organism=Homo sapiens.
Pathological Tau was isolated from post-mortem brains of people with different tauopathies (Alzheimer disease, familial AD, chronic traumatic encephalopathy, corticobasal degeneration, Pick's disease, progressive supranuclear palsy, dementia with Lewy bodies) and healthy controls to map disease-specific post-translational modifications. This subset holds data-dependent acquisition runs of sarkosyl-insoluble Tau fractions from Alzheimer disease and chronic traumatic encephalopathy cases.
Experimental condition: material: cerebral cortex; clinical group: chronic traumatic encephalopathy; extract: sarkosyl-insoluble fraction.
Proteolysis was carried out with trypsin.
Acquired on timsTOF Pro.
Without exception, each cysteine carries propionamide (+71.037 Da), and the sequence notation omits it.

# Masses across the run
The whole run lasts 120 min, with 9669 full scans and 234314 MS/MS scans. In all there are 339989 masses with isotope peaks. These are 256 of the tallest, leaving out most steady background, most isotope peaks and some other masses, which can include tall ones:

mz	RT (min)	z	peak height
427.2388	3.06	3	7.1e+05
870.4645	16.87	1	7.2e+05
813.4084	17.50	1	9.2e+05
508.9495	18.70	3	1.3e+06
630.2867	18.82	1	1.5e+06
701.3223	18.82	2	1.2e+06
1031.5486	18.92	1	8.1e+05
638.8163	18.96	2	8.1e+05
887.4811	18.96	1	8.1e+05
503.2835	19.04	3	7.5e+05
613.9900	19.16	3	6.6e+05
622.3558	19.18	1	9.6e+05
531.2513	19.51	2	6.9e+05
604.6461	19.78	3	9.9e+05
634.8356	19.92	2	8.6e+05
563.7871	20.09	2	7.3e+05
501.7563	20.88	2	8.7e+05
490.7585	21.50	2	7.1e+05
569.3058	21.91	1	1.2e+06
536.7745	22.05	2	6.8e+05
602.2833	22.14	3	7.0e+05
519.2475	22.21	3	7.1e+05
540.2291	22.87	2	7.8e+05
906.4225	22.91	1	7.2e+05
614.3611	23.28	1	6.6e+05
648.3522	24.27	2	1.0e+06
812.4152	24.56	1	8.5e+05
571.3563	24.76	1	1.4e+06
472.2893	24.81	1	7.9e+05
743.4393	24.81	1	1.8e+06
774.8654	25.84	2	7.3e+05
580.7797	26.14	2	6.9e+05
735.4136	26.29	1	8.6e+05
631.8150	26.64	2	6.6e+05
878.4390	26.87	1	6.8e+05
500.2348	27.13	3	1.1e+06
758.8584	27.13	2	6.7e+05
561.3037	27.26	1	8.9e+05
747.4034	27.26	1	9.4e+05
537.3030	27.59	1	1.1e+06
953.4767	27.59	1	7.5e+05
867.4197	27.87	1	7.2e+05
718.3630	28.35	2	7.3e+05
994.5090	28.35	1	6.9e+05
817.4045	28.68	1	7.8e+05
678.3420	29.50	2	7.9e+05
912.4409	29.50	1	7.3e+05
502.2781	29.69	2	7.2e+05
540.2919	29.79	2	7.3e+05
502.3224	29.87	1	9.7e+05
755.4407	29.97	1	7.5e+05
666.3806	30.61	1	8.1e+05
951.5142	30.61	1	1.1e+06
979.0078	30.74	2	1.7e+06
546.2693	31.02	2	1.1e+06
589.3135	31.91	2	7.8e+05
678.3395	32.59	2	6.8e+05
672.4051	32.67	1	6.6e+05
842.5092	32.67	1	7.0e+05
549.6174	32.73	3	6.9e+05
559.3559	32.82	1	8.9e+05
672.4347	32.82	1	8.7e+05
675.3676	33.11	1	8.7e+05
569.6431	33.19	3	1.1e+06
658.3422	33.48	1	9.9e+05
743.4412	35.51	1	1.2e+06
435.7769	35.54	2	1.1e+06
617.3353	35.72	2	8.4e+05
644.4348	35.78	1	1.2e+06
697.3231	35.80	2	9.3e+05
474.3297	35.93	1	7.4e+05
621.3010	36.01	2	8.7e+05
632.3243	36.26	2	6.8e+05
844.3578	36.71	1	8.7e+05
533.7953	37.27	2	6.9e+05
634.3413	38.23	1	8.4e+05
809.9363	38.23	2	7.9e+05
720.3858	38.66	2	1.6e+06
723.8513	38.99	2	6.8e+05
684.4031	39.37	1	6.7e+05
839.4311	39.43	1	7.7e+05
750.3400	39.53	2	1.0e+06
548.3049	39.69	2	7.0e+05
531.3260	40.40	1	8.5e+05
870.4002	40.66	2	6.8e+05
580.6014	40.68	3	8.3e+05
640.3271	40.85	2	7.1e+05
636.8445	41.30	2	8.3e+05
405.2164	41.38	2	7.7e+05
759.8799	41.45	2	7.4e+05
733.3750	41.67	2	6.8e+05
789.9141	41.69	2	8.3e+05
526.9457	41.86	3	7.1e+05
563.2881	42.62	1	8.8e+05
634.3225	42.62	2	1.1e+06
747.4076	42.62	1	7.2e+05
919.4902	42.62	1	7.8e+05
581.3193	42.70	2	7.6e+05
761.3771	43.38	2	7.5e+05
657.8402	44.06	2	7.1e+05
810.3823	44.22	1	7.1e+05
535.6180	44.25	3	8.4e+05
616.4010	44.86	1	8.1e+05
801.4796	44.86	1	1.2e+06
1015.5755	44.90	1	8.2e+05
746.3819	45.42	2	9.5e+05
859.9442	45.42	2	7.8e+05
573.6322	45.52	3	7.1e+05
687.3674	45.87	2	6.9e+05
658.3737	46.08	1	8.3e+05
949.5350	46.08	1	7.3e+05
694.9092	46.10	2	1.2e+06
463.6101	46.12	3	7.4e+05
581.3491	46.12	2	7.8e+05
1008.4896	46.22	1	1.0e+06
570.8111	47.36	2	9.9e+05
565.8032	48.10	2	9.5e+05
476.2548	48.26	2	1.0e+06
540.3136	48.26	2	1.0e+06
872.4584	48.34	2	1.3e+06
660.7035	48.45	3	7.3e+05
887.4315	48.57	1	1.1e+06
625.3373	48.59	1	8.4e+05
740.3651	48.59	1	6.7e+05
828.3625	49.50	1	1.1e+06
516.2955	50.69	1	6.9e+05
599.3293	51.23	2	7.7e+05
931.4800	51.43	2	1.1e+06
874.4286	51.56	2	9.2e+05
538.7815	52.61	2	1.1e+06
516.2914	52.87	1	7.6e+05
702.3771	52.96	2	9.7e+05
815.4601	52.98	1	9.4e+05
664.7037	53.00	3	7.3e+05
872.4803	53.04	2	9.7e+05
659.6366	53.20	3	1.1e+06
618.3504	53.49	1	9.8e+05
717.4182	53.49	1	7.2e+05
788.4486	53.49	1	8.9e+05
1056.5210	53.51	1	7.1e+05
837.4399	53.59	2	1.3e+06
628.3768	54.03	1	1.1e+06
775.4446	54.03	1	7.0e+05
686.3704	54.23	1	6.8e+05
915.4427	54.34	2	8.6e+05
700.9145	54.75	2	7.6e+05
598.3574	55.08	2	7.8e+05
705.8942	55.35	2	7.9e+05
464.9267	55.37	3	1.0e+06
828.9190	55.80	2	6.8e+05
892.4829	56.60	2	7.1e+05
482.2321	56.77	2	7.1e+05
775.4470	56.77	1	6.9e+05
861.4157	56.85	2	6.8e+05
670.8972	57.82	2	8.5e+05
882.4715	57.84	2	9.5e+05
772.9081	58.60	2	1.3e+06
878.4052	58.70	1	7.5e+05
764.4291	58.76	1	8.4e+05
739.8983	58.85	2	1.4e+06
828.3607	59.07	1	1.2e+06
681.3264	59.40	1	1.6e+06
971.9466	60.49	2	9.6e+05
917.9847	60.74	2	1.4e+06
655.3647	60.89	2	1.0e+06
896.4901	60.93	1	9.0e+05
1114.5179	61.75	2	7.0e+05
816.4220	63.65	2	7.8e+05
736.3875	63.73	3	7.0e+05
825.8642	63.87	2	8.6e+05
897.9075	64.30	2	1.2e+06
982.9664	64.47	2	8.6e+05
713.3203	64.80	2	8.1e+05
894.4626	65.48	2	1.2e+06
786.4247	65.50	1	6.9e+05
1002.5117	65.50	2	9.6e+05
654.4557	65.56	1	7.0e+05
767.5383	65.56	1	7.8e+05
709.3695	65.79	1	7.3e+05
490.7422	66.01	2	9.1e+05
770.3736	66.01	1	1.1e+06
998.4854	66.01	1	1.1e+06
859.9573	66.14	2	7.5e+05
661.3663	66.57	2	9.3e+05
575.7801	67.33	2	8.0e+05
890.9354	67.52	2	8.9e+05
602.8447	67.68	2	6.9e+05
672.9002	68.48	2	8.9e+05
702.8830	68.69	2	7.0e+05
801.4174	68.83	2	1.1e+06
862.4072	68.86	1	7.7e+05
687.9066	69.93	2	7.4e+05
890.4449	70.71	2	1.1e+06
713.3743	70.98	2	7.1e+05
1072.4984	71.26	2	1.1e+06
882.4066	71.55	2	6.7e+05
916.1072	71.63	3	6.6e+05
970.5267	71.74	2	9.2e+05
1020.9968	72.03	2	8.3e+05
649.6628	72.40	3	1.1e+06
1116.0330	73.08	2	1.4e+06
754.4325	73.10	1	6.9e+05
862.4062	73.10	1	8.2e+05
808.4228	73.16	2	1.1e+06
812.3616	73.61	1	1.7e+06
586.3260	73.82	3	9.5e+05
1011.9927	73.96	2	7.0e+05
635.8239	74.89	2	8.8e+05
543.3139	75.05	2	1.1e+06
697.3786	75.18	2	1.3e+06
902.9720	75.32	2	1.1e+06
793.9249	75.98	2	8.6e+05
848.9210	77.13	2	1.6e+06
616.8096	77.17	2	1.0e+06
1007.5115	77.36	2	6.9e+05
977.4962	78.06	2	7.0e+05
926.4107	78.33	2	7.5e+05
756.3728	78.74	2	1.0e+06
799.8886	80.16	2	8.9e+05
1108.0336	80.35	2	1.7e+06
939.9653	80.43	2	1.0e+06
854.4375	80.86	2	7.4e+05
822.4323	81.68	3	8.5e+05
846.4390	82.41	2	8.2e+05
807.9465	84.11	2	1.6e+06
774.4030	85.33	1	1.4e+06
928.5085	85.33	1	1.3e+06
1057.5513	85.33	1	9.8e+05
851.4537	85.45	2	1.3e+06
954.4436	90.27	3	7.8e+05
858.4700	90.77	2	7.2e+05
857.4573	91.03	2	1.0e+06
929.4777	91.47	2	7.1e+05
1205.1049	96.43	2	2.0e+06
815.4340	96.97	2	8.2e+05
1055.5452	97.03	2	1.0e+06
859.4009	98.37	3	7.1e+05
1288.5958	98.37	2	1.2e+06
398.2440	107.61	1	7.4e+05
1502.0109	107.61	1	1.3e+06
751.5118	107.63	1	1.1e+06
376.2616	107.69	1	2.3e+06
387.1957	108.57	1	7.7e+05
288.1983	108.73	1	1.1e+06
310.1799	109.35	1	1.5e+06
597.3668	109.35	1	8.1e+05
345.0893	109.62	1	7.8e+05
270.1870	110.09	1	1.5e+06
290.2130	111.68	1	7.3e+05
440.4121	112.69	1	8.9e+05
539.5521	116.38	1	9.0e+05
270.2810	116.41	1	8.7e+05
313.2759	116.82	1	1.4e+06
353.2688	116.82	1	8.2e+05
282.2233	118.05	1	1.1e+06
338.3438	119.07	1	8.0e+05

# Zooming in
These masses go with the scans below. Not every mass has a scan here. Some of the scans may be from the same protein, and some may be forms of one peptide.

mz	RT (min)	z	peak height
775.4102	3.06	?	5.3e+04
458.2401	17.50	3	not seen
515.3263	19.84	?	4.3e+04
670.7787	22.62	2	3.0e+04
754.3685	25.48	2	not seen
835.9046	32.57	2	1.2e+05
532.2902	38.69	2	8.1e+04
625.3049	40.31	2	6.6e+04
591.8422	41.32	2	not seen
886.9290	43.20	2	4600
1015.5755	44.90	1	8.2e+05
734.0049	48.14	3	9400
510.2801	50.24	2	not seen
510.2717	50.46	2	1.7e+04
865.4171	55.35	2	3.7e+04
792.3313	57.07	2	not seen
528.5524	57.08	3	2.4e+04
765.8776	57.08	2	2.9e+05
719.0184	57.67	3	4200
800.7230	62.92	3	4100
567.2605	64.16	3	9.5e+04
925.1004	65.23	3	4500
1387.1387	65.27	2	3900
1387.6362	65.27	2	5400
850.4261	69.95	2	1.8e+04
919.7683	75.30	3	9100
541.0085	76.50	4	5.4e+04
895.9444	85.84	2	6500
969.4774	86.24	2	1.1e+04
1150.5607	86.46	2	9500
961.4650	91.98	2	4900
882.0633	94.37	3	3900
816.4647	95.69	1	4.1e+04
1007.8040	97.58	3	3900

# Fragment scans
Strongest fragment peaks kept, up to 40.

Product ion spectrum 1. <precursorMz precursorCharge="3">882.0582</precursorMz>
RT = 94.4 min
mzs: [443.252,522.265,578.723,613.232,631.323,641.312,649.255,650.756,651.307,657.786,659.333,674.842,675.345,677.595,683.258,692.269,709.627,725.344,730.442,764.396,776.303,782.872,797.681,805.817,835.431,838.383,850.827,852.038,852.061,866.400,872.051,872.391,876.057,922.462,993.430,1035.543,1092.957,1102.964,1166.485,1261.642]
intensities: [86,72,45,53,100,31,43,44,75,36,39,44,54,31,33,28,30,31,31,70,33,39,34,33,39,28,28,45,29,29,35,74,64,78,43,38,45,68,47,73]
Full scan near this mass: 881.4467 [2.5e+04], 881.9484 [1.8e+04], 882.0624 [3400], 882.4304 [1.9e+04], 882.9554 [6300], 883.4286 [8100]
Suggested sequence: LSLESEGAGEGAAASPELSALEEAFR + an iron(III) ion in place of three protons (+52.911 Da) (site open)
Posterior probability: 40%
Peak labels:
- 443.252: b4
- 522.265: y4
- 631.323: y11^2
- 641.312: b6-H2O
- 651.307: y5
- 659.333: b6
- 674.842: y12^2
- 675.345: y12^2 iso1
- 764.396: y6
- 835.431: y7
- 876.057: prec-H2O^3
- 922.462: y8
- 993.430: y20^2
- 1035.543: y9
- 1092.957: y22-NH3^2
- 1261.642: y11

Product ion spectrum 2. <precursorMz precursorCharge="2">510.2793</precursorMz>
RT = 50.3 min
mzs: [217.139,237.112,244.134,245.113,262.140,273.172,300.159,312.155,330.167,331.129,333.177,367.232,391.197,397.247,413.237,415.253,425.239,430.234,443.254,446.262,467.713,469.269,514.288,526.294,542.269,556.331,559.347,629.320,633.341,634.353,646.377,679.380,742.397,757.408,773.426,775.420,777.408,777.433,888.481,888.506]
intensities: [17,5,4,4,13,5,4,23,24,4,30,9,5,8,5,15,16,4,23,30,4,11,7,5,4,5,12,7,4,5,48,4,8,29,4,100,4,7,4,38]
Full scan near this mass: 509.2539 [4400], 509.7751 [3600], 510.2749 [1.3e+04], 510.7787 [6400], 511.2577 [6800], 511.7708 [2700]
Suggested sequence: MLESLIADK
Posterior probability: 99%
Peak labels:
- 217.139: a2
- 245.113: y2-NH3
- 262.140: y2
- 312.155: int(LES-H2O)
- 330.167: int(LES)
- 333.177: y3
- 413.237: int(LIAD)
- 443.254: int(LESL)
- 446.262: y4
- 559.347: y5
- 646.377: y6
- 757.408: y7-H2O
- 775.420: y7
- 888.506: y8

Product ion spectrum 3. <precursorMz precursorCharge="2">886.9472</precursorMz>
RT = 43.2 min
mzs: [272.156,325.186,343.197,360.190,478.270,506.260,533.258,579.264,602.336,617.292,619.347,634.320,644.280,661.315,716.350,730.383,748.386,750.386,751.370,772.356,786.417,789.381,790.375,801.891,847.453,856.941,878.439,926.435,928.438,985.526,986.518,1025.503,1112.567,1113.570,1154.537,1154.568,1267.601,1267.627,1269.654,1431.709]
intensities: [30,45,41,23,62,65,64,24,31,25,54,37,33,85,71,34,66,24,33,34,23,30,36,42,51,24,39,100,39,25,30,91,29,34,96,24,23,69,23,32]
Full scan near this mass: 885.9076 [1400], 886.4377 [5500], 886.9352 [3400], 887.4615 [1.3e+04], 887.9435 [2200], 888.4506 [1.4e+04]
Suggested sequence: GLTAYLEVHQQEQEK
Posterior probability: 99%
Peak labels:
- 272.156: b3
- 325.186: b4-H2O
- 343.197: b4
- 506.260: b5
- 533.258: y4
- 619.347: b6
- 634.320: y10^2
- 644.280: y5-NH3
- 661.315: y5
- 730.383: b7-H2O
- 748.386: b7
- 751.370: y12^2
- 772.356: y6-NH3
- 789.381: y6
- 801.891: y13^2
- 847.453: b8
- 878.439: prec-NH3^2
- 926.435: y7
- 1025.503: y8
- 1112.567: b10
- 1113.570: b10 iso1
- 1154.537: y9
- 1267.627: y10

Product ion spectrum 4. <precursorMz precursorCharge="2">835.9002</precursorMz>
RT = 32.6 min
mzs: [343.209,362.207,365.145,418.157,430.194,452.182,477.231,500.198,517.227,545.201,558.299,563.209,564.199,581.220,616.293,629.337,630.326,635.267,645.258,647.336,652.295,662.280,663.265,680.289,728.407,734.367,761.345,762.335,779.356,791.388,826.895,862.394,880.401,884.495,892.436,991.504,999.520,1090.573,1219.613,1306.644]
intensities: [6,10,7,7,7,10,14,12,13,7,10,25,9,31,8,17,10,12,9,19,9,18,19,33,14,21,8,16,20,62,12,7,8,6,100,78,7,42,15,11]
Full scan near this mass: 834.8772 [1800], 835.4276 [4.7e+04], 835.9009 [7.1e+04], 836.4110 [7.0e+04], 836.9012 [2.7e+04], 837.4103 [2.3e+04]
Suggested sequence: YSNSEVVTGSGLDSQK
Posterior probability: 99%
Peak labels:
- 362.207: y3
- 365.145: b3
- 418.157: int(SNSE)
- 430.194: int(NSEV)
- 452.182: b4
- 477.231: y4
- 563.209: b5-H2O
- 581.220: b5
- 647.336: y6
- 652.295: a6
- 662.280: b6-H2O
- 663.265: b6-NH3
- 680.289: b6
- 734.367: y7
- 761.345: b7-H2O
- 762.335: b7-NH3
- 779.356: b7
- 791.388: y8
- 826.895: prec-H2O^2
- 862.394: b8-H2O
- 880.401: b8
- 892.436: y9
- 991.504: y10
- 1090.573: y11
- 1219.613: y12
- 1306.644: y13
Likely interfering peptide: AWGNNQDGVVASQPAR (2+), giving y3 343.209, y5 558.299, y6 629.337, y7 728.407, y9 884.495, y10 999.520

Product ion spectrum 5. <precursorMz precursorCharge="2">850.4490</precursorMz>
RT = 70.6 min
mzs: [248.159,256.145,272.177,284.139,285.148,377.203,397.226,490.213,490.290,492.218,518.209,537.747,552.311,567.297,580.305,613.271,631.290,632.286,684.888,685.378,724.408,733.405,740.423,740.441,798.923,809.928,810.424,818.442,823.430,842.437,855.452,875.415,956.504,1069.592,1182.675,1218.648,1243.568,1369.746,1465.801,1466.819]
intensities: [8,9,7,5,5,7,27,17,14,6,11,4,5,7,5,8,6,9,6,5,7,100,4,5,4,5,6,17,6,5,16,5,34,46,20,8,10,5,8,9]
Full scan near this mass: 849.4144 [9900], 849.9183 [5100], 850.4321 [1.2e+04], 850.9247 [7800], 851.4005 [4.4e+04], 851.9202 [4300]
Suggested sequence: SM(+15.99)PWILTDHILETK
Posterior probability: 99%
Peak labels:
- 248.159: y2
- 256.145: int(PW-CO)
- 284.139: int(PW)
- 377.203: y3
- 397.226: int(PWI)
- 490.213: a4
- 490.290: y4
- 518.209: b4
- 613.271: b5-H2O
- 631.290: b5
- 684.888: y11^2
- 724.408: y12-H2O^2
- 733.405: y12^2
- 740.423: y6
- 818.442: prec-CH4SO^2
- 855.452: y7
- 956.504: y8
- 1069.592: y9
- 1182.675: y10
- 1465.801: y12

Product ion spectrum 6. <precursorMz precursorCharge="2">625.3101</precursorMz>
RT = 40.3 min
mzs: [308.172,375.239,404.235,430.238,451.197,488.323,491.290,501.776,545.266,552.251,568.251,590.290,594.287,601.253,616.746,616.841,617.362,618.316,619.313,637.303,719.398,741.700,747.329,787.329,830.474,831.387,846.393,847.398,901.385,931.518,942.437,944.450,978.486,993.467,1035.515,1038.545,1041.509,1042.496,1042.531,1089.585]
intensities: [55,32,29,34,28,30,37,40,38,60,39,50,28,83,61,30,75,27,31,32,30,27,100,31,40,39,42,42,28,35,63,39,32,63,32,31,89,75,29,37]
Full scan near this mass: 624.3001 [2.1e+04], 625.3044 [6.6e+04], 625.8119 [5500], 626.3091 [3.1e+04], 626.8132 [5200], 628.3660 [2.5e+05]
Suggested sequence: AHVMEVYSWK
Posterior probability: 60%
Peak labels:
- 308.172: b3
- 552.251: b9^2
- 568.251: b5
- 942.437: y7
- 1041.509: y8

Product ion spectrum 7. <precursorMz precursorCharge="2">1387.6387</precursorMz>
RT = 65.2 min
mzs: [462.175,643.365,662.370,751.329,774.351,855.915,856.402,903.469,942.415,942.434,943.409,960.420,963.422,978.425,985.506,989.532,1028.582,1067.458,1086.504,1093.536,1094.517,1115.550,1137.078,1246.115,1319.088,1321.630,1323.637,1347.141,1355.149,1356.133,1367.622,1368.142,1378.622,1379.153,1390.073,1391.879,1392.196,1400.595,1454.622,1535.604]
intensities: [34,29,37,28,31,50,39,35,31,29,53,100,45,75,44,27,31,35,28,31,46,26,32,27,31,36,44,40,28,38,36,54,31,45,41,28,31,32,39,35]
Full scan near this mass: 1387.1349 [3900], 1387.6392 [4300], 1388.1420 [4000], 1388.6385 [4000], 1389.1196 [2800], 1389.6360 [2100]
Suggested sequence: no confident match

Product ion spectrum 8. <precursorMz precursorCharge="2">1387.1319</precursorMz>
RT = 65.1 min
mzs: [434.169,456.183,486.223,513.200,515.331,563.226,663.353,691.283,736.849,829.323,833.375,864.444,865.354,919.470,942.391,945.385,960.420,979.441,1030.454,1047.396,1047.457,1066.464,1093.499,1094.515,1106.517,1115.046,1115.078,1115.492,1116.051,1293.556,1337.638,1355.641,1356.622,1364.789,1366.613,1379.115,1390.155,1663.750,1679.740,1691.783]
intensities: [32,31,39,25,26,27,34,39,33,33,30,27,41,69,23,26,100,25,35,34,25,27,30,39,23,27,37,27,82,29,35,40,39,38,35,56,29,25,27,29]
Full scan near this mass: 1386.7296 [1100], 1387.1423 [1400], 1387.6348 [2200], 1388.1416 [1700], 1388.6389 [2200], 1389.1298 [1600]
Suggested sequence: WTCTQSSISPQYNICEQM(+15.99)VQIR
Posterior probability: 90%
Peak labels:
- 515.331: y4
- 563.226: b4
- 691.283: b5
- 865.354: b7
- 919.470: y7
- 960.420: b8-H2O
- 1047.457: b9-H2O
- 1093.499: y8
- 1663.750: b14-NH3
- 1691.783: y13-NH3

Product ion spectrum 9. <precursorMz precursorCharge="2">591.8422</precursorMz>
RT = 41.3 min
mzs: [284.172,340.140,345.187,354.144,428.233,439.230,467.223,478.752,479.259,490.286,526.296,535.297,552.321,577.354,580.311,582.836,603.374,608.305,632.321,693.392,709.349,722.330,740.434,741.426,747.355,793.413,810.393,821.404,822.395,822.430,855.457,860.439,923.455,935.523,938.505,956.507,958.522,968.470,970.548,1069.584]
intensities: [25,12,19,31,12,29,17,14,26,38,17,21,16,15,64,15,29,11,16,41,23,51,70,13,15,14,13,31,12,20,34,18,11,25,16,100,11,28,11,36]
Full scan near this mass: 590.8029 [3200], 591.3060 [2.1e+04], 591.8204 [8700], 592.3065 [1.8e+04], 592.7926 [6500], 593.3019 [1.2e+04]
Relative to scan 5, this peptide measures about 517.21 Da lighter. Recurring here: that scan's y4, y6, y7, y8 and y9.
Suggested sequence: ILTDHILETK
Posterior probability: 99%
Peak labels:
- 354.144: int(TDH)
- 428.233: y7^2
- 467.223: int(LTDH)
- 478.752: y8^2
- 479.259: int(DHIL)
- 490.286: y4
- 526.296: y9-H2O^2
- 535.297: y9^2
- 580.311: b5
- 582.836: prec-H2O^2
- 603.374: y5
- 693.392: b6
- 740.434: y6
- 855.457: y7
- 935.523: b8
- 938.505: y8-H2O
- 956.507: y8
- 1069.584: y9

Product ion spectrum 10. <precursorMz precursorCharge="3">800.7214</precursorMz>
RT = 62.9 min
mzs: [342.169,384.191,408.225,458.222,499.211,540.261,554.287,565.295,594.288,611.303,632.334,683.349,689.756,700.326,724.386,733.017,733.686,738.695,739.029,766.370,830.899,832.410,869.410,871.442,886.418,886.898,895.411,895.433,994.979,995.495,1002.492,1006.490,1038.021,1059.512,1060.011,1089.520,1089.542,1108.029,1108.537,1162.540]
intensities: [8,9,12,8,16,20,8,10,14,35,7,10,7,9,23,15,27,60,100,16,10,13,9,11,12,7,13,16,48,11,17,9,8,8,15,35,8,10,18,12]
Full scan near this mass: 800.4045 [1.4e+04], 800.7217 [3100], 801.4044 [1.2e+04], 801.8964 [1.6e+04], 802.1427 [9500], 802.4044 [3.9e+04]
Suggested sequence: ADPQSIQESQNLSMFLANHNR
Posterior probability: 99%
Peak labels:
- 458.222: int(SIQE)
- 499.211: b5
- 540.261: y4
- 554.287: int(PQSIQ)
- 594.288: b6-H2O
- 611.303: y5
- 724.386: y6
- 738.695: y19^3
- 739.029: y19^3 iso1
- 766.370: y13^2
- 830.899: y14^2
- 869.410: b8
- 871.442: y7
- 886.418: y15-NH3^2
- 994.979: y17^2
- 1002.492: y8
- 1089.520: y9

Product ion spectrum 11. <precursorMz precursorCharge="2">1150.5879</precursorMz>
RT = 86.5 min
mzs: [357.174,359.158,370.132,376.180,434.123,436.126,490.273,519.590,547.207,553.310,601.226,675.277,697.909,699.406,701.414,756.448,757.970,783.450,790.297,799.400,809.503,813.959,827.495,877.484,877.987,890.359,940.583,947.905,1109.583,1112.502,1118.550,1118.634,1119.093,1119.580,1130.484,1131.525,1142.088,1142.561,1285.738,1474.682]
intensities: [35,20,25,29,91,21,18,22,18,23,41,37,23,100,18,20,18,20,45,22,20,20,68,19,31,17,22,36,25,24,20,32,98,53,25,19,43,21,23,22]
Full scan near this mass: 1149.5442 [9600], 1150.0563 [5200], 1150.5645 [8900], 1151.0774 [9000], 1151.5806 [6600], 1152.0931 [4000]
Suggested sequence: (+42.01)-M(+15.99)DELQDVQLTEIKPLLNDK
Posterior probability: 99%
Peak labels:
- 357.174: int(LQD)
- 359.158: y3-NH3
- 376.180: y3
- 434.123: b3
- 547.207: b4
- 675.277: b5
- 697.909: y12-NH3^2
- 699.406: y6
- 790.297: b6
- 809.503: y7-H2O
- 827.495: y7
- 877.484: y15^2
- 877.987: y15^2 iso1
- 940.583: y8
- 1112.502: b9-H2O
- 1130.484: b9
- 1142.088: prec-NH3^2

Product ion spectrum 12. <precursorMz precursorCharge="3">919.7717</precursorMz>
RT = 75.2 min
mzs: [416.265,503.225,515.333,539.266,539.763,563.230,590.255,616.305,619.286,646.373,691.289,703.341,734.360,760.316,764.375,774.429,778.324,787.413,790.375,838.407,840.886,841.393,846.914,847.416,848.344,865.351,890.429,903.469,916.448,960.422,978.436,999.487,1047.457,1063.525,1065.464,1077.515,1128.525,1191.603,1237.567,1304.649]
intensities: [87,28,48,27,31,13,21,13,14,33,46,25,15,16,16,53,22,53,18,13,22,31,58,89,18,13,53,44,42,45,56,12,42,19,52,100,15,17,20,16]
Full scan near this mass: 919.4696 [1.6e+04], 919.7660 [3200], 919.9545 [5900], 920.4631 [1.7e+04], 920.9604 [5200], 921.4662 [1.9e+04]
Relative to scan 8, this peptide measures about 15.96 Da lighter. Recurring here: scan 8's b4, b5, b7 and y4.
Suggested sequence: WTCTQSSISPQYNICEQMVQIR
Posterior probability: 98%
Peak labels:
- 416.265: y3
- 503.225: int(PQYN)
- 515.333: y4
- 539.266: y8^2
- 539.763: y8^2 iso1
- 563.230: b4
- 646.373: y5
- 691.289: b5
- 734.360: y11^2
- 760.316: b6-H2O
- 774.429: y6
- 778.324: b6
- 838.407: y13-NH3^2
- 846.914: y13^2
- 847.416: y13^2 iso1
- 865.351: b7
- 890.429: y14^2
- 903.469: y7
- 960.422: b8-H2O
- 978.436: b8
- 1047.457: b9-H2O
- 1065.464: b9
- 1077.515: y8
- 1304.649: y10

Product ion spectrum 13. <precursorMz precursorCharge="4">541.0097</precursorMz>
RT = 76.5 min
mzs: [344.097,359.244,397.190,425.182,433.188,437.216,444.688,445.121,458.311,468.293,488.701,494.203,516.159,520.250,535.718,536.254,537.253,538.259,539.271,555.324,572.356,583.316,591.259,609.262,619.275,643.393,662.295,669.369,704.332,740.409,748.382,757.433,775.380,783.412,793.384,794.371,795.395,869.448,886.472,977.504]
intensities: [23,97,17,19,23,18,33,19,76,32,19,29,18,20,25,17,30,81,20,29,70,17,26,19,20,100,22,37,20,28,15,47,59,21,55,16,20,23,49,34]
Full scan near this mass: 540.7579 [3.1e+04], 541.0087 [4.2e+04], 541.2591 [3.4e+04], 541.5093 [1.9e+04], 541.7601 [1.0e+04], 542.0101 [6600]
Suggested sequence: no peptide assigned

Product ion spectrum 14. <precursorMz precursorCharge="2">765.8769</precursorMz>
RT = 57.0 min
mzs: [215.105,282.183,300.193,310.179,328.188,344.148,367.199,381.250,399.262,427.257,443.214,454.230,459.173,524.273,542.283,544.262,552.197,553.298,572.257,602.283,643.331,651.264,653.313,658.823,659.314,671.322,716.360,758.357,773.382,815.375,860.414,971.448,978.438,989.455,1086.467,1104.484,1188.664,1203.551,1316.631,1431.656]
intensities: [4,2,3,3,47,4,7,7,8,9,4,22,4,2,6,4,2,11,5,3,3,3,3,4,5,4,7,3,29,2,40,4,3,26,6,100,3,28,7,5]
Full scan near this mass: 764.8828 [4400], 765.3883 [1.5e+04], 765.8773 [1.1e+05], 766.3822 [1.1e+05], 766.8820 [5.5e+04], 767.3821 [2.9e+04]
Suggested sequence: VDLVDESGYVSGYK
Posterior probability: 99%
Peak labels:
- 215.105: b2
- 300.193: a3
- 310.179: y2
- 328.188: b3
- 344.148: int(VDE)
- 367.199: y3
- 399.262: a4
- 427.257: b4
- 443.214: int(DLVD)
- 454.230: y4
- 524.273: b5-H2O
- 542.283: b5
- 553.298: y5
- 602.283: y11^2
- 643.331: a6
- 653.313: b6-H2O
- 658.823: y12^2
- 671.322: b6
- 716.360: y6
- 758.357: b7
- 773.382: y7
- 815.375: b8
- 860.414: y8
- 971.448: y9-H2O
- 978.438: b9
- 989.455: y9
- 1086.467: y10-H2O
- 1104.484: y10
- 1203.551: y11
- 1316.631: y12
- 1431.656: y13

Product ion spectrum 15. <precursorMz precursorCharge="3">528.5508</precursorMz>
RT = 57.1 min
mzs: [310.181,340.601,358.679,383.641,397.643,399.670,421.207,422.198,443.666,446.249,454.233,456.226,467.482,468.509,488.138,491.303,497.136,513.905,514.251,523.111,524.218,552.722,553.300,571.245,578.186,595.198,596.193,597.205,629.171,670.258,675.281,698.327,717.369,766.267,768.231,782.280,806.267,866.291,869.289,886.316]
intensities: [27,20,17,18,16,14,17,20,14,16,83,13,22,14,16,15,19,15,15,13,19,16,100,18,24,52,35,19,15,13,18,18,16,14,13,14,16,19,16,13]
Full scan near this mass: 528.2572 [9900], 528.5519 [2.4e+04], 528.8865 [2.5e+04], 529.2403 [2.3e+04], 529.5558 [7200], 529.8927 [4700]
Suggested sequence: VDLVDESGYVSGYK plus an iron(III) ion in place of three protons (+52.911 Da), site not determined
Posterior probability: 40%
Peak labels:
- 310.181: y2
- 358.679: y6^2
- 422.198: y8-NH3^2
- 454.233: y4
- 553.300: y5
- 595.198: b5

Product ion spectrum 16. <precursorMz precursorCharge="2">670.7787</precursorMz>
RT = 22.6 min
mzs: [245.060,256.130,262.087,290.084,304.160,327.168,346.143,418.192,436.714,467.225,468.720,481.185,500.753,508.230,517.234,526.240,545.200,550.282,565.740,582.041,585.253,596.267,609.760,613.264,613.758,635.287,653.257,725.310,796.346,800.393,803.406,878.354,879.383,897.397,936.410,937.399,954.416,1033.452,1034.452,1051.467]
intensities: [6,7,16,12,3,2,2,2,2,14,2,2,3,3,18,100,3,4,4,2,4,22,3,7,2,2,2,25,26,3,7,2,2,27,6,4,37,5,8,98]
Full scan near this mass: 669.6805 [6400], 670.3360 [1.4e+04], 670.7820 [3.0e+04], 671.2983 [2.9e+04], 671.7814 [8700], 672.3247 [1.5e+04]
Suggested sequence: DCPGTAEEYER
Posterior probability: 99%
Peak labels:
- 256.130: int(PGT)
- 262.087: a2
- 290.084: b2
- 304.160: y2
- 327.168: int(PGTA)
- 467.225: y3
- 517.234: y9-H2O^2
- 526.240: y9^2
- 545.200: b5
- 585.253: int(PGTAEE)
- 596.267: y4
- 613.264: y10^2
- 725.310: y5
- 796.346: y6
- 879.383: y7-H2O
- 897.397: y7
- 936.410: y8-H2O
- 937.399: y8-NH3
- 954.416: y8
- 1033.452: y9-H2O
- 1034.452: y9-NH3
- 1051.467: y9

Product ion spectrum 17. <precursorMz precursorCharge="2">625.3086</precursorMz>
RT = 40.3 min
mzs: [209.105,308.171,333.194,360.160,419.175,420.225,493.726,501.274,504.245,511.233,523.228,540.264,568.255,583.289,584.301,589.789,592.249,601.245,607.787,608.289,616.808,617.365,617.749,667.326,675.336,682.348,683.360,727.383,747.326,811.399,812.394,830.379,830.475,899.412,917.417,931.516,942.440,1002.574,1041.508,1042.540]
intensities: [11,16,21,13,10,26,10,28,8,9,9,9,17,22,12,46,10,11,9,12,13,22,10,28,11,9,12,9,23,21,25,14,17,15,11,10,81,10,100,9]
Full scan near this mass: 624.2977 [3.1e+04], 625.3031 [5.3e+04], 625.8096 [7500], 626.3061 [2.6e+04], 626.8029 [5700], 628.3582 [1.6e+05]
Suggested sequence: AHVMEVYSWK
Posterior probability: 99%
Peak labels:
- 209.105: b2
- 308.171: b3
- 333.194: y2
- 360.160: int(VME)
- 420.225: y3
- 540.264: a5
- 568.255: b5
- 583.289: y4
- 589.789: y9^2
- 667.326: b6
- 682.348: y5
- 811.399: y6
- 830.379: b7
- 899.412: b8-H2O
- 917.417: b8
- 942.440: y7
- 1041.508: y8

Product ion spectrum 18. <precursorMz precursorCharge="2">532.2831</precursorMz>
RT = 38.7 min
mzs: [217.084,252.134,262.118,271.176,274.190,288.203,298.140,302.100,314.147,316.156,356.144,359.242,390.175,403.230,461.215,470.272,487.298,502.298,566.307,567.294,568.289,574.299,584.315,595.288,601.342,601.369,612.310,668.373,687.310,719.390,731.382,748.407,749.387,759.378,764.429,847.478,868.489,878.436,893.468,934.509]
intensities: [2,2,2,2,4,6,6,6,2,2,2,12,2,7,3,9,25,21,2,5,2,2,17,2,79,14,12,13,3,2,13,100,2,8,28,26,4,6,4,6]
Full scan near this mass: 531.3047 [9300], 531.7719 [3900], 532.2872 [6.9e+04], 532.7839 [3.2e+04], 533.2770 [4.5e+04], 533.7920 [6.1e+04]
Suggested sequence: ESVFNQAIR
Posterior probability: 99%
Peak labels:
- 217.084: b2
- 262.118: int(FN)
- 271.176: y2-NH3
- 288.203: y2
- 298.140: b3-H2O
- 314.147: int(NQA)
- 316.156: b3
- 359.242: y3
- 390.175: int(FNQ)
- 461.215: int(FNQA)
- 470.272: y4-NH3
- 487.298: y4
- 584.315: y5-NH3
- 601.342: y5
- 687.310: b6-H2O
- 731.382: y6-NH3
- 748.407: y6
- 847.478: y7
- 934.509: y8

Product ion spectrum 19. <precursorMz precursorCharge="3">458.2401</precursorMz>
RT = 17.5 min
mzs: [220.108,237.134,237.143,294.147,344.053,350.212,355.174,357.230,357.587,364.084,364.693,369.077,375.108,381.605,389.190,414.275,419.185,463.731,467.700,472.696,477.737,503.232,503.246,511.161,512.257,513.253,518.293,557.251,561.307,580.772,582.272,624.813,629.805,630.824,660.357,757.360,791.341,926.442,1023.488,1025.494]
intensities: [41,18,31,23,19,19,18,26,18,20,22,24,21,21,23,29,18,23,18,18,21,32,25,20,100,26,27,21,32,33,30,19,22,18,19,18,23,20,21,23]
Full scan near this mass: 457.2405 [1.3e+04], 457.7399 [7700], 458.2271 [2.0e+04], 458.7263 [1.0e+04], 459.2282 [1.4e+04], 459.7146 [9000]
Suggested sequence: LVHPTDKFCNK
Posterior probability: 90%
Peak labels:
- 350.212: b3
- 463.731: y7^2
- 503.246: y8-H2O^2
- 512.257: y8^2
- 580.772: y9^2
- 582.272: y4
- 926.442: y7
- 1023.488: y8

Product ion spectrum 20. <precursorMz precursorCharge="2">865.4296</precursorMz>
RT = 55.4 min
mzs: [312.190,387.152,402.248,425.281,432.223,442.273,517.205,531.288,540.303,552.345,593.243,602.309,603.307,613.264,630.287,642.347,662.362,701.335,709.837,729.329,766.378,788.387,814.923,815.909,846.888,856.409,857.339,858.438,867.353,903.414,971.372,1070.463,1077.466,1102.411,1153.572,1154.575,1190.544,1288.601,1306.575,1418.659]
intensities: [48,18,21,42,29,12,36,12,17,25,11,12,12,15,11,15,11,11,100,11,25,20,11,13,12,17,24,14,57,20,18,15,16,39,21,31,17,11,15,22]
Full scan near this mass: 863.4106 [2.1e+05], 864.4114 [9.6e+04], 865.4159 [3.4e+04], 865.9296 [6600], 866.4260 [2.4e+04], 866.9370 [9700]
Suggested sequence: TPLIDLCDGQADQAAK
Posterior probability: 99%
Peak labels:
- 312.190: b3
- 425.281: b4
- 540.303: b5
- 603.307: y6
- 709.837: y13^2
- 766.378: y14^2
- 788.387: y8
- 856.409: prec-H2O^2
- 903.414: y9
- 1077.466: y10
- 1190.544: y11
- 1418.659: y13

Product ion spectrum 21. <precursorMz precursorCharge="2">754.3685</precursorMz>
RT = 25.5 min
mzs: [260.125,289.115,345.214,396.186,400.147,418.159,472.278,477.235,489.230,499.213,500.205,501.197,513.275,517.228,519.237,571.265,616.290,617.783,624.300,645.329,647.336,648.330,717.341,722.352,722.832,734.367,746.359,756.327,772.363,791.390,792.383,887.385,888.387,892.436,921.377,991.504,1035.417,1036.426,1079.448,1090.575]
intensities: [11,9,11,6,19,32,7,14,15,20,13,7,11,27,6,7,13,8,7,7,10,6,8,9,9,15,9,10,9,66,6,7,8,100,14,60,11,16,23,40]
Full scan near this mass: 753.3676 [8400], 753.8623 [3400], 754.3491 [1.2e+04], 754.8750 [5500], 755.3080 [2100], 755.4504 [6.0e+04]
Against scan 4, this peptide measures about 163.06 Da lighter. Recurring here: scan 4's y4, y6, y7, y8, y9, y10 and y11. Moved by the same mass: scan 4's b4 to 289.115 (b3 here), b5 to 418.159 (b4 here), b6 to 517.228 (b5 here), b7 to 616.290 (b6 here), b8 to 717.341 (b7 here).
Suggested sequence: SNSEVVTGSGLDSQK
Posterior probability: 99%
Peak labels:
- 289.115: b3
- 400.147: b4-H2O
- 418.159: b4
- 477.235: y4
- 489.230: a5
- 499.213: b5-H2O
- 500.205: b5-NH3
- 517.228: b5
- 616.290: b6
- 647.336: y6
- 717.341: b7
- 734.367: y7
- 791.390: y8
- 892.436: y9
- 991.504: y10
- 1090.575: y11

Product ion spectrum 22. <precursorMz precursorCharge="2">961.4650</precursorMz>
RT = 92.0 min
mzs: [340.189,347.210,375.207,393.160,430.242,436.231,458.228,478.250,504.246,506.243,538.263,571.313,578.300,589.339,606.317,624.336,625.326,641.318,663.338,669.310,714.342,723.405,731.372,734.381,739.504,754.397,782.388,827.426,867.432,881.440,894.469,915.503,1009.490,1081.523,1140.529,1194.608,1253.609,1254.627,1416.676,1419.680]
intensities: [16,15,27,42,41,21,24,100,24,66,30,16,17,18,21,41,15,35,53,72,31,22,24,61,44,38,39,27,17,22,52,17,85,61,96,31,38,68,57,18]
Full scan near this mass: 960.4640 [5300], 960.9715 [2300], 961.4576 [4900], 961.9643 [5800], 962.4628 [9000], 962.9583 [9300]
Suggested sequence: MGFGLYLMDGNVSNIYK
Posterior probability: 99%
Peak labels:
- 393.160: b4
- 478.250: a5
- 506.243: b5
- 606.317: y5-H2O
- 624.336: y5
- 669.310: b6
- 723.405: y6
- 754.397: a7
- 782.388: b7
- 867.432: y15^2
- 894.469: y8
- 1009.490: y9
- 1140.529: y10
- 1253.609: y11
- 1416.676: y12

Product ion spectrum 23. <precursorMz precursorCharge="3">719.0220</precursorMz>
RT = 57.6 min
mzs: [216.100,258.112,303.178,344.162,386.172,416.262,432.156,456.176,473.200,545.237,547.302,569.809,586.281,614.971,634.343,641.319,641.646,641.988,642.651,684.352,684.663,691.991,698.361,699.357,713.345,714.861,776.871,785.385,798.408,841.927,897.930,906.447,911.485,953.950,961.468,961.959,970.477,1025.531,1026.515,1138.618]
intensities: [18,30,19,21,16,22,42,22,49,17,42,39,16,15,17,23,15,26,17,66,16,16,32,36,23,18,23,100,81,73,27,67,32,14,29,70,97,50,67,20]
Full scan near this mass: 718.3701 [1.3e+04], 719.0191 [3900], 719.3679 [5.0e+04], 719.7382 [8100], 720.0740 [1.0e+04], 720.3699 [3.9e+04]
Suggested sequence: SQQEICEQLNINHMIQR
Posterior probability: 99%
Peak labels:
- 216.100: b2
- 303.178: y2
- 416.262: y3
- 432.156: int(CEQ)
- 456.176: b4-NH3
- 473.200: b4
- 545.237: int(QEIC)
- 547.302: y4
- 569.809: y9^2
- 586.281: b5
- 684.352: y5
- 698.361: y11^2
- 713.345: prec-NH3^3
- 776.871: y12-NH3^2
- 785.385: y12^2
- 798.408: y6
- 841.927: y13^2
- 897.930: y14-NH3^2
- 906.447: y14^2
- 911.485: y7
- 961.468: y15-H2O^2
- 961.959: y15-NH3^2
- 970.477: y15^2
- 1025.531: y8
- 1138.618: y9

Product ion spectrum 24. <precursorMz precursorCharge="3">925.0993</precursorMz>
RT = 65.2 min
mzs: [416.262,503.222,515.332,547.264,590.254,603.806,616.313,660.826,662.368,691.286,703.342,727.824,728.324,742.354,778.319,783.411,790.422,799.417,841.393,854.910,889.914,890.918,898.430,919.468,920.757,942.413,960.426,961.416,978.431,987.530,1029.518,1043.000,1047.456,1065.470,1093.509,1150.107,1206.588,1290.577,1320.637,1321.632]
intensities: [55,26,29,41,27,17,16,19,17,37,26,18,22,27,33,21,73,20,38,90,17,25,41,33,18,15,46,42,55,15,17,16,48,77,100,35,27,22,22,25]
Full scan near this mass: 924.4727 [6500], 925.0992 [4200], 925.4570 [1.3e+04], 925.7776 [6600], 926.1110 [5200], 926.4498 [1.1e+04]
Same neutral mass as scan 8, in a different charge state and at about the same time. The peaks in common include that scan's b5, y4, y7 and y8.
Suggested sequence: WTCTQSSISPQYNICEQM(+15.99)VQIR
Posterior probability: 98%
Peak labels:
- 416.262: y3
- 503.222: int(PQYN)
- 515.332: y4
- 547.264: y8^2
- 603.806: y9^2
- 616.313: int(PQYNI)
- 660.826: y10^2
- 662.368: y5
- 691.286: b5
- 742.354: y11^2
- 778.319: b6
- 790.422: y6
- 854.910: y13^2
- 889.914: y14-NH3^2
- 898.430: y14^2
- 919.468: y7
- 960.426: b8-H2O
- 961.416: b8-NH3
- 978.431: b8
- 1029.518: y8-CH4SO
- 1047.456: b9-H2O
- 1065.470: b9
- 1093.509: y8
- 1206.588: y9
- 1290.577: b11
- 1320.637: y10
- 1321.632: y10 iso1

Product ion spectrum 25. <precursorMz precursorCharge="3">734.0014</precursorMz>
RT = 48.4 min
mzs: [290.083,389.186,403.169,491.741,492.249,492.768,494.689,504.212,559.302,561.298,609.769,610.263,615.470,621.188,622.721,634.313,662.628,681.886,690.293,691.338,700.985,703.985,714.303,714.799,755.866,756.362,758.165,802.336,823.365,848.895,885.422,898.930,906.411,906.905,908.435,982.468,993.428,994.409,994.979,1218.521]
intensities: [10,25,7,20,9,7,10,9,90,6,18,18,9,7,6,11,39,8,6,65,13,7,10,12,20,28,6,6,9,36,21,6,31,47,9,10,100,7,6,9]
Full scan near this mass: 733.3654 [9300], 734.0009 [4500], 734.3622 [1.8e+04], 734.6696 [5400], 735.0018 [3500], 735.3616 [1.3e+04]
Suggested sequence: TICDWEGGREPPNDPCLR
Posterior probability: 99%
Peak labels:
- 290.083: int(CD)
- 389.186: b3
- 491.741: y8^2
- 504.212: b4
- 559.302: y4
- 609.769: b10^2
- 634.313: y10^2
- 662.628: y16^3
- 690.293: b5
- 691.338: y12^2
- 755.866: y13^2
- 756.362: y13^2 iso1
- 848.895: y14^2
- 885.422: y7
- 906.411: y15^2
- 906.905: y15^2 iso1
- 982.468: y8
- 993.428: y16^2
- 1218.521: b10

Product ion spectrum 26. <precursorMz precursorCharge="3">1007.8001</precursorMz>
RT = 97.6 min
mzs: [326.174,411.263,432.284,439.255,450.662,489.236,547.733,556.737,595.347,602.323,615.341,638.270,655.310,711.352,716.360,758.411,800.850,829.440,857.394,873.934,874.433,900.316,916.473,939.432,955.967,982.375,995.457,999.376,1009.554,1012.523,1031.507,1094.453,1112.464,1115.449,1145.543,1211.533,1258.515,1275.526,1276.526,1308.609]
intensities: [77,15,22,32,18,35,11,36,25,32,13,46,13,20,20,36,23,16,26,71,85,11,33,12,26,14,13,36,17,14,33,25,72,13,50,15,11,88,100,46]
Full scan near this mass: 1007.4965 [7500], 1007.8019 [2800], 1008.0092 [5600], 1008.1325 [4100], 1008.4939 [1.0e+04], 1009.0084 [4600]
Suggested sequence: EPSM(+15.99)M(+15.99)EYVLYPLDLYNDSAYYALTK
Posterior probability: 95%
Peak labels:
- 326.174: int(PLD)
- 432.284: y4
- 439.255: int(PLDL)
- 489.236: int(YPLD)
- 595.347: y5
- 711.352: y12^2
- 716.360: int(PLDLYN)
- 758.411: y6
- 829.440: y7
- 873.934: y15^2
- 874.433: y15^2 iso1
- 900.316: b7
- 916.473: y8
- 999.376: b8
- 1031.507: y9
- 1094.453: b9-H2O
- 1112.464: b9
- 1145.543: y10
- 1211.533: b10-CH4SO
- 1275.526: b10
- 1276.526: b10 iso1
- 1308.609: y11

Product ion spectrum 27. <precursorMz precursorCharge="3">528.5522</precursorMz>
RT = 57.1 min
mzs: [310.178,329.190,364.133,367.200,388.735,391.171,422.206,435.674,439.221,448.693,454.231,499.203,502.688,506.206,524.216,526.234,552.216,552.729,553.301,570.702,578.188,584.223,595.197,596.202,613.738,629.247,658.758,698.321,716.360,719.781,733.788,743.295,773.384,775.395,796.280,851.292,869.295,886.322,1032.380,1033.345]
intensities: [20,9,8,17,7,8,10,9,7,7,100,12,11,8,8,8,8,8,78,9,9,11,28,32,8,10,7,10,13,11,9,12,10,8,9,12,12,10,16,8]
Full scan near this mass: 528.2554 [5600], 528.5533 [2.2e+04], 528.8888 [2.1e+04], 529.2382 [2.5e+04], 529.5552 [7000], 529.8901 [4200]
Relative to scan 14, this peptide measures about 52.90 Da heavier. Shared peaks include that scan's y2, y3, y4, y5, y6 and y7.
Suggested sequence: VDLVDESGYVSGYK, carrying an iron(III) ion in place of three protons (+52.911 Da) at an undetermined site
Posterior probability: 90%
Peak labels:
- 310.178: y2
- 367.200: y3
- 422.206: y8-NH3^2
- 454.231: y4
- 553.301: y5
- 595.197: b5
- 716.360: y6
- 733.788: y13-H2O^2
- 773.384: y7

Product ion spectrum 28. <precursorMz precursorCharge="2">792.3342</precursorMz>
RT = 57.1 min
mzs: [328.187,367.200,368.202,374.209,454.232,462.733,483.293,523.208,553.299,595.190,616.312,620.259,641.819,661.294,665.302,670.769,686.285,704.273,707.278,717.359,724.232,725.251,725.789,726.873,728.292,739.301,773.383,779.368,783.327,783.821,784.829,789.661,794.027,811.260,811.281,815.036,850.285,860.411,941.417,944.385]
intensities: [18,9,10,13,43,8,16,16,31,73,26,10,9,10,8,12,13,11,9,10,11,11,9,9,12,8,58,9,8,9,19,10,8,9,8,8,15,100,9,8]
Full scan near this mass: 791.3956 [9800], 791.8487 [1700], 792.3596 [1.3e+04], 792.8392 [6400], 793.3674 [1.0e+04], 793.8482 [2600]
The same neutral mass as scan 27, in a different charge state and at about the same time. Recurring here: that scan's b5, y3, y4, y5 and y7.
Suggested sequence: VDLVDESGYVSGYK plus an iron(III) ion in place of three protons (+52.911 Da), site not determined
Posterior probability: 90%
Peak labels:
- 328.187: b3
- 367.200: y3
- 454.232: y4
- 553.299: y5
- 595.190: b5
- 724.232: b6
- 773.383: y7
- 783.327: prec-H2O^2
- 783.821: prec-NH3^2
- 811.260: b7
- 850.285: b8-H2O
- 860.411: y8

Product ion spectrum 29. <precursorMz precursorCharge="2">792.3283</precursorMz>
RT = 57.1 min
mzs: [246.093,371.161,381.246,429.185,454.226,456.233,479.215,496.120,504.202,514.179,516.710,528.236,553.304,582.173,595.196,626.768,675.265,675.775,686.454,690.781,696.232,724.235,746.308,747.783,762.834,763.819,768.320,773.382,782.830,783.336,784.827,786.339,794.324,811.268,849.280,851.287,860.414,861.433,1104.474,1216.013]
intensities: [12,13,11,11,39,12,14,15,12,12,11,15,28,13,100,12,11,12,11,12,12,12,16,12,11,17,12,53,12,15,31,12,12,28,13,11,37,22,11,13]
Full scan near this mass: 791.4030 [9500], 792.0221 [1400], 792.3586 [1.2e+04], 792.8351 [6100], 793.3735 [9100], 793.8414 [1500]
Suggested sequence: VDLVDESGYVSGYK with an iron(III) ion in place of three protons (+52.911 Da); the site is not settled
Posterior probability: 40%
Peak labels:
- 454.226: y4
- 553.304: y5
- 595.196: b5
- 724.235: b6
- 773.382: y7
- 811.268: b7
- 860.414: y8
- 1104.474: y10

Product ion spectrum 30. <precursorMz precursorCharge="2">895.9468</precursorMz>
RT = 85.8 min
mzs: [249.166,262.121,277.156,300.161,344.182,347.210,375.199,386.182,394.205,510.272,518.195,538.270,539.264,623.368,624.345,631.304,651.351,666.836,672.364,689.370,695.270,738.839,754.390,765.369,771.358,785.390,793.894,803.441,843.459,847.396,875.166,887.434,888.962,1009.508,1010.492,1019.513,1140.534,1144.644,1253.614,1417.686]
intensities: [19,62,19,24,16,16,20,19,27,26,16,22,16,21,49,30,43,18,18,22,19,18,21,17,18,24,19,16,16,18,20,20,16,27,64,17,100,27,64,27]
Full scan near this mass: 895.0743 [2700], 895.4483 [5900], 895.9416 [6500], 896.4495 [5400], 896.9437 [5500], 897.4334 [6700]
Against scan 22, this peptide measures about 131.04 Da lighter. Shared peaks include scan 22's y5, y9, y10 and y11. Shifted by that mass: that scan's b4 to 262.121 (b3 here), b5 to 375.199 (b4 here), b6 to 538.270 (b5 here), b7 to 651.351 (b6 here).
Suggested sequence: GFGLYLMDGNVSNIYK
Posterior probability: 90%
Peak labels:
- 262.121: b3
- 277.156: int(LY)
- 347.210: a4
- 375.199: b4
- 510.272: a5
- 538.270: b5
- 624.345: y5
- 651.351: b6
- 785.390: y14-NH3^2
- 793.894: y14^2
- 887.434: prec-NH3^2
- 1009.508: y9
- 1140.534: y10
- 1253.614: y11

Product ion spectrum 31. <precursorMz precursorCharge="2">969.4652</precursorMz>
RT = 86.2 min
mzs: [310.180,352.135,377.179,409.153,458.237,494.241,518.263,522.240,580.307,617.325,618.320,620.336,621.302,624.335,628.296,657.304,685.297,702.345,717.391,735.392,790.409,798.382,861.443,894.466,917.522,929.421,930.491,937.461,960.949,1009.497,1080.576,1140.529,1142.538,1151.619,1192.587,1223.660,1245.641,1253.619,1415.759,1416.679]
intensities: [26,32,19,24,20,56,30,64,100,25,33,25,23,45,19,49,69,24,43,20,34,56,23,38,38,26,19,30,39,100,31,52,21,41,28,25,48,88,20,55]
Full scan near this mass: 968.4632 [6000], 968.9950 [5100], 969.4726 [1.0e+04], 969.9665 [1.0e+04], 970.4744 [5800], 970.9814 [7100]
Compared with scan 22, the neutral mass is about 16.00 Da heavier. Recurring here: scan 22's y5, y8, y9, y10, y11 and y12. Moved by the same mass: that scan's b4 to 409.153, b5 to 522.240, b6 to 685.297, b7 to 798.382.
Suggested sequence: M(+15.99)GFGLYLMDGNVSNIYK
Posterior probability: 99%
Peak labels:
- 310.180: y2
- 352.135: b3
- 409.153: b4
- 458.237: b5-CH4SO
- 494.241: a5
- 522.240: b5
- 621.302: b6-CH4SO
- 624.335: y5
- 657.304: a6
- 685.297: b6
- 798.382: b7
- 894.466: y8
- 929.421: b8
- 937.461: prec-CH4SO^2
- 960.949: prec-NH3^2
- 1009.497: y9
- 1140.529: y10
- 1253.619: y11
- 1416.679: y12

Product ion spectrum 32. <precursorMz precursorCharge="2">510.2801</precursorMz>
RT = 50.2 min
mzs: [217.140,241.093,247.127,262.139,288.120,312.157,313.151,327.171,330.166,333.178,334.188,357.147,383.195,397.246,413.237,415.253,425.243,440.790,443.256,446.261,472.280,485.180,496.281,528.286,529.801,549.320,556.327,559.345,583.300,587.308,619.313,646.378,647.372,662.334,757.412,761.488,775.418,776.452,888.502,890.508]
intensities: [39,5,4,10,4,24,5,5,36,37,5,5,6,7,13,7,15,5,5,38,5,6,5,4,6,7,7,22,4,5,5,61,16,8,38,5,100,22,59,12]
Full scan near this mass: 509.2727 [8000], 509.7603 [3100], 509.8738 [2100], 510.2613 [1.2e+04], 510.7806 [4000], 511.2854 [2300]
The same precursor as scan 2 and at about the same time. The peaks in common include that scan's y2, y3, y4, y5, y6, y7 and y8.
Suggested sequence: MLESLIADK
Posterior probability: 99%
Peak labels:
- 217.140: a2
- 262.139: y2
- 312.157: int(LES-H2O)
- 330.166: int(LES)
- 333.178: y3
- 413.237: int(LIAD)
- 446.261: y4
- 559.345: y5
- 646.378: y6
- 757.412: y7-H2O
- 775.418: y7
- 888.502: y8

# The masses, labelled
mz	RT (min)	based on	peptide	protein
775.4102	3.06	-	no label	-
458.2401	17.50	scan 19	LVHPTDKFCNK	CYFIP2
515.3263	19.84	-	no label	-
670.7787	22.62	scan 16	DCPGTAEEYER	CYFIP2
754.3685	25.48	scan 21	SNSEVVTGSGLDSQK	CYFIP2
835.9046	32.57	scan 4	YSNSEVVTGSGLDSQK	CYFIP2
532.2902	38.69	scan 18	ESVFNQAIR	CYFIP2
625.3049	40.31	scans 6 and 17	AHVMEVYSWK	CYFIP2 (or a close relative)
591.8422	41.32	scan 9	ILTDHILETK	CYFIP2 (or a close relative)
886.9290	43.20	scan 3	GLTAYLEVHQQEQEK	RIPOR1
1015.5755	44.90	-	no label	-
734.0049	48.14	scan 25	TICDWEGGREPPNDPCLR	CYFIP2
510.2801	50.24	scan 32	MLESLIADK	CYFIP2 (or a close relative)
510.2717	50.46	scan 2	MLESLIADK	CYFIP2 (or a close relative)
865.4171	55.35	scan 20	TPLIDLCDGQADQAAK	FAM120A
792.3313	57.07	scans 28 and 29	VDLVDESGYVSGYK with an iron(III) ion in place of three protons (+52.911 Da) (unlocalised)	TPPP
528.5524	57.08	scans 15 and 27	VDLVDESGYVSGYK, carrying an iron(III) ion in place of three protons (+52.911 Da) at an undetermined site	TPPP
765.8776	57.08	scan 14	VDLVDESGYVSGYK	TPPP
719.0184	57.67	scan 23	SQQEICEQLNINHMIQR	UBE4A
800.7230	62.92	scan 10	ADPQSIQESQNLSMFLANHNR	CYFIP2
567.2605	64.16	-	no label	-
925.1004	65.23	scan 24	WTCTQSSISPQYNICEQM(+15.99)VQIR	CYFIP2
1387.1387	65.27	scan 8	WTCTQSSISPQYNICEQM(+15.99)VQIR	CYFIP2
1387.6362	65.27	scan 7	no label	-
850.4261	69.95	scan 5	SM(+15.99)PWILTDHILETK	CYFIP2 (or a close relative)
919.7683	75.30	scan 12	WTCTQSSISPQYNICEQMVQIR	CYFIP2
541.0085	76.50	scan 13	no label	-
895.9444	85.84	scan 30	GFGLYLMDGNVSNIYK	CYFIP2
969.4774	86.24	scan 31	M(+15.99)GFGLYLMDGNVSNIYK	CYFIP2
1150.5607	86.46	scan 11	(+42.01)-M(+15.99)DELQDVQLTEIKPLLNDK	NDRG3
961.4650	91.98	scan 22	MGFGLYLMDGNVSNIYK	CYFIP2
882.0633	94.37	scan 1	LSLESEGAGEGAAASPELSALEEAFR and an iron(III) ion in place of three protons (+52.911 Da), position not fixed by the fragments (only a guess)	TPPP, if the peptide is right
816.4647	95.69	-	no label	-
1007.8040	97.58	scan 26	EPSM(+15.99)M(+15.99)EYVLYPLDLYNDSAYYALTK	CYFIP2

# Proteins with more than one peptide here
- Scans 2, 4, 5, 8, 9, 10, 12, 16, 17, 18, 19, 21, 22, 24, 25, 26, 30, 31 and 32: 15 peptides of Cytoplasmic FMR1-interacting protein 2 (CYFIP2, Q96F07). These scans cover residues 199-219, 267-283, 332-353, 366-381, 405-436, 468-476, 516-533, 589-597 and 667-705 of its 1278 residues. 4 of the peptides could also come from a close relative. Scan 6 may belong here too.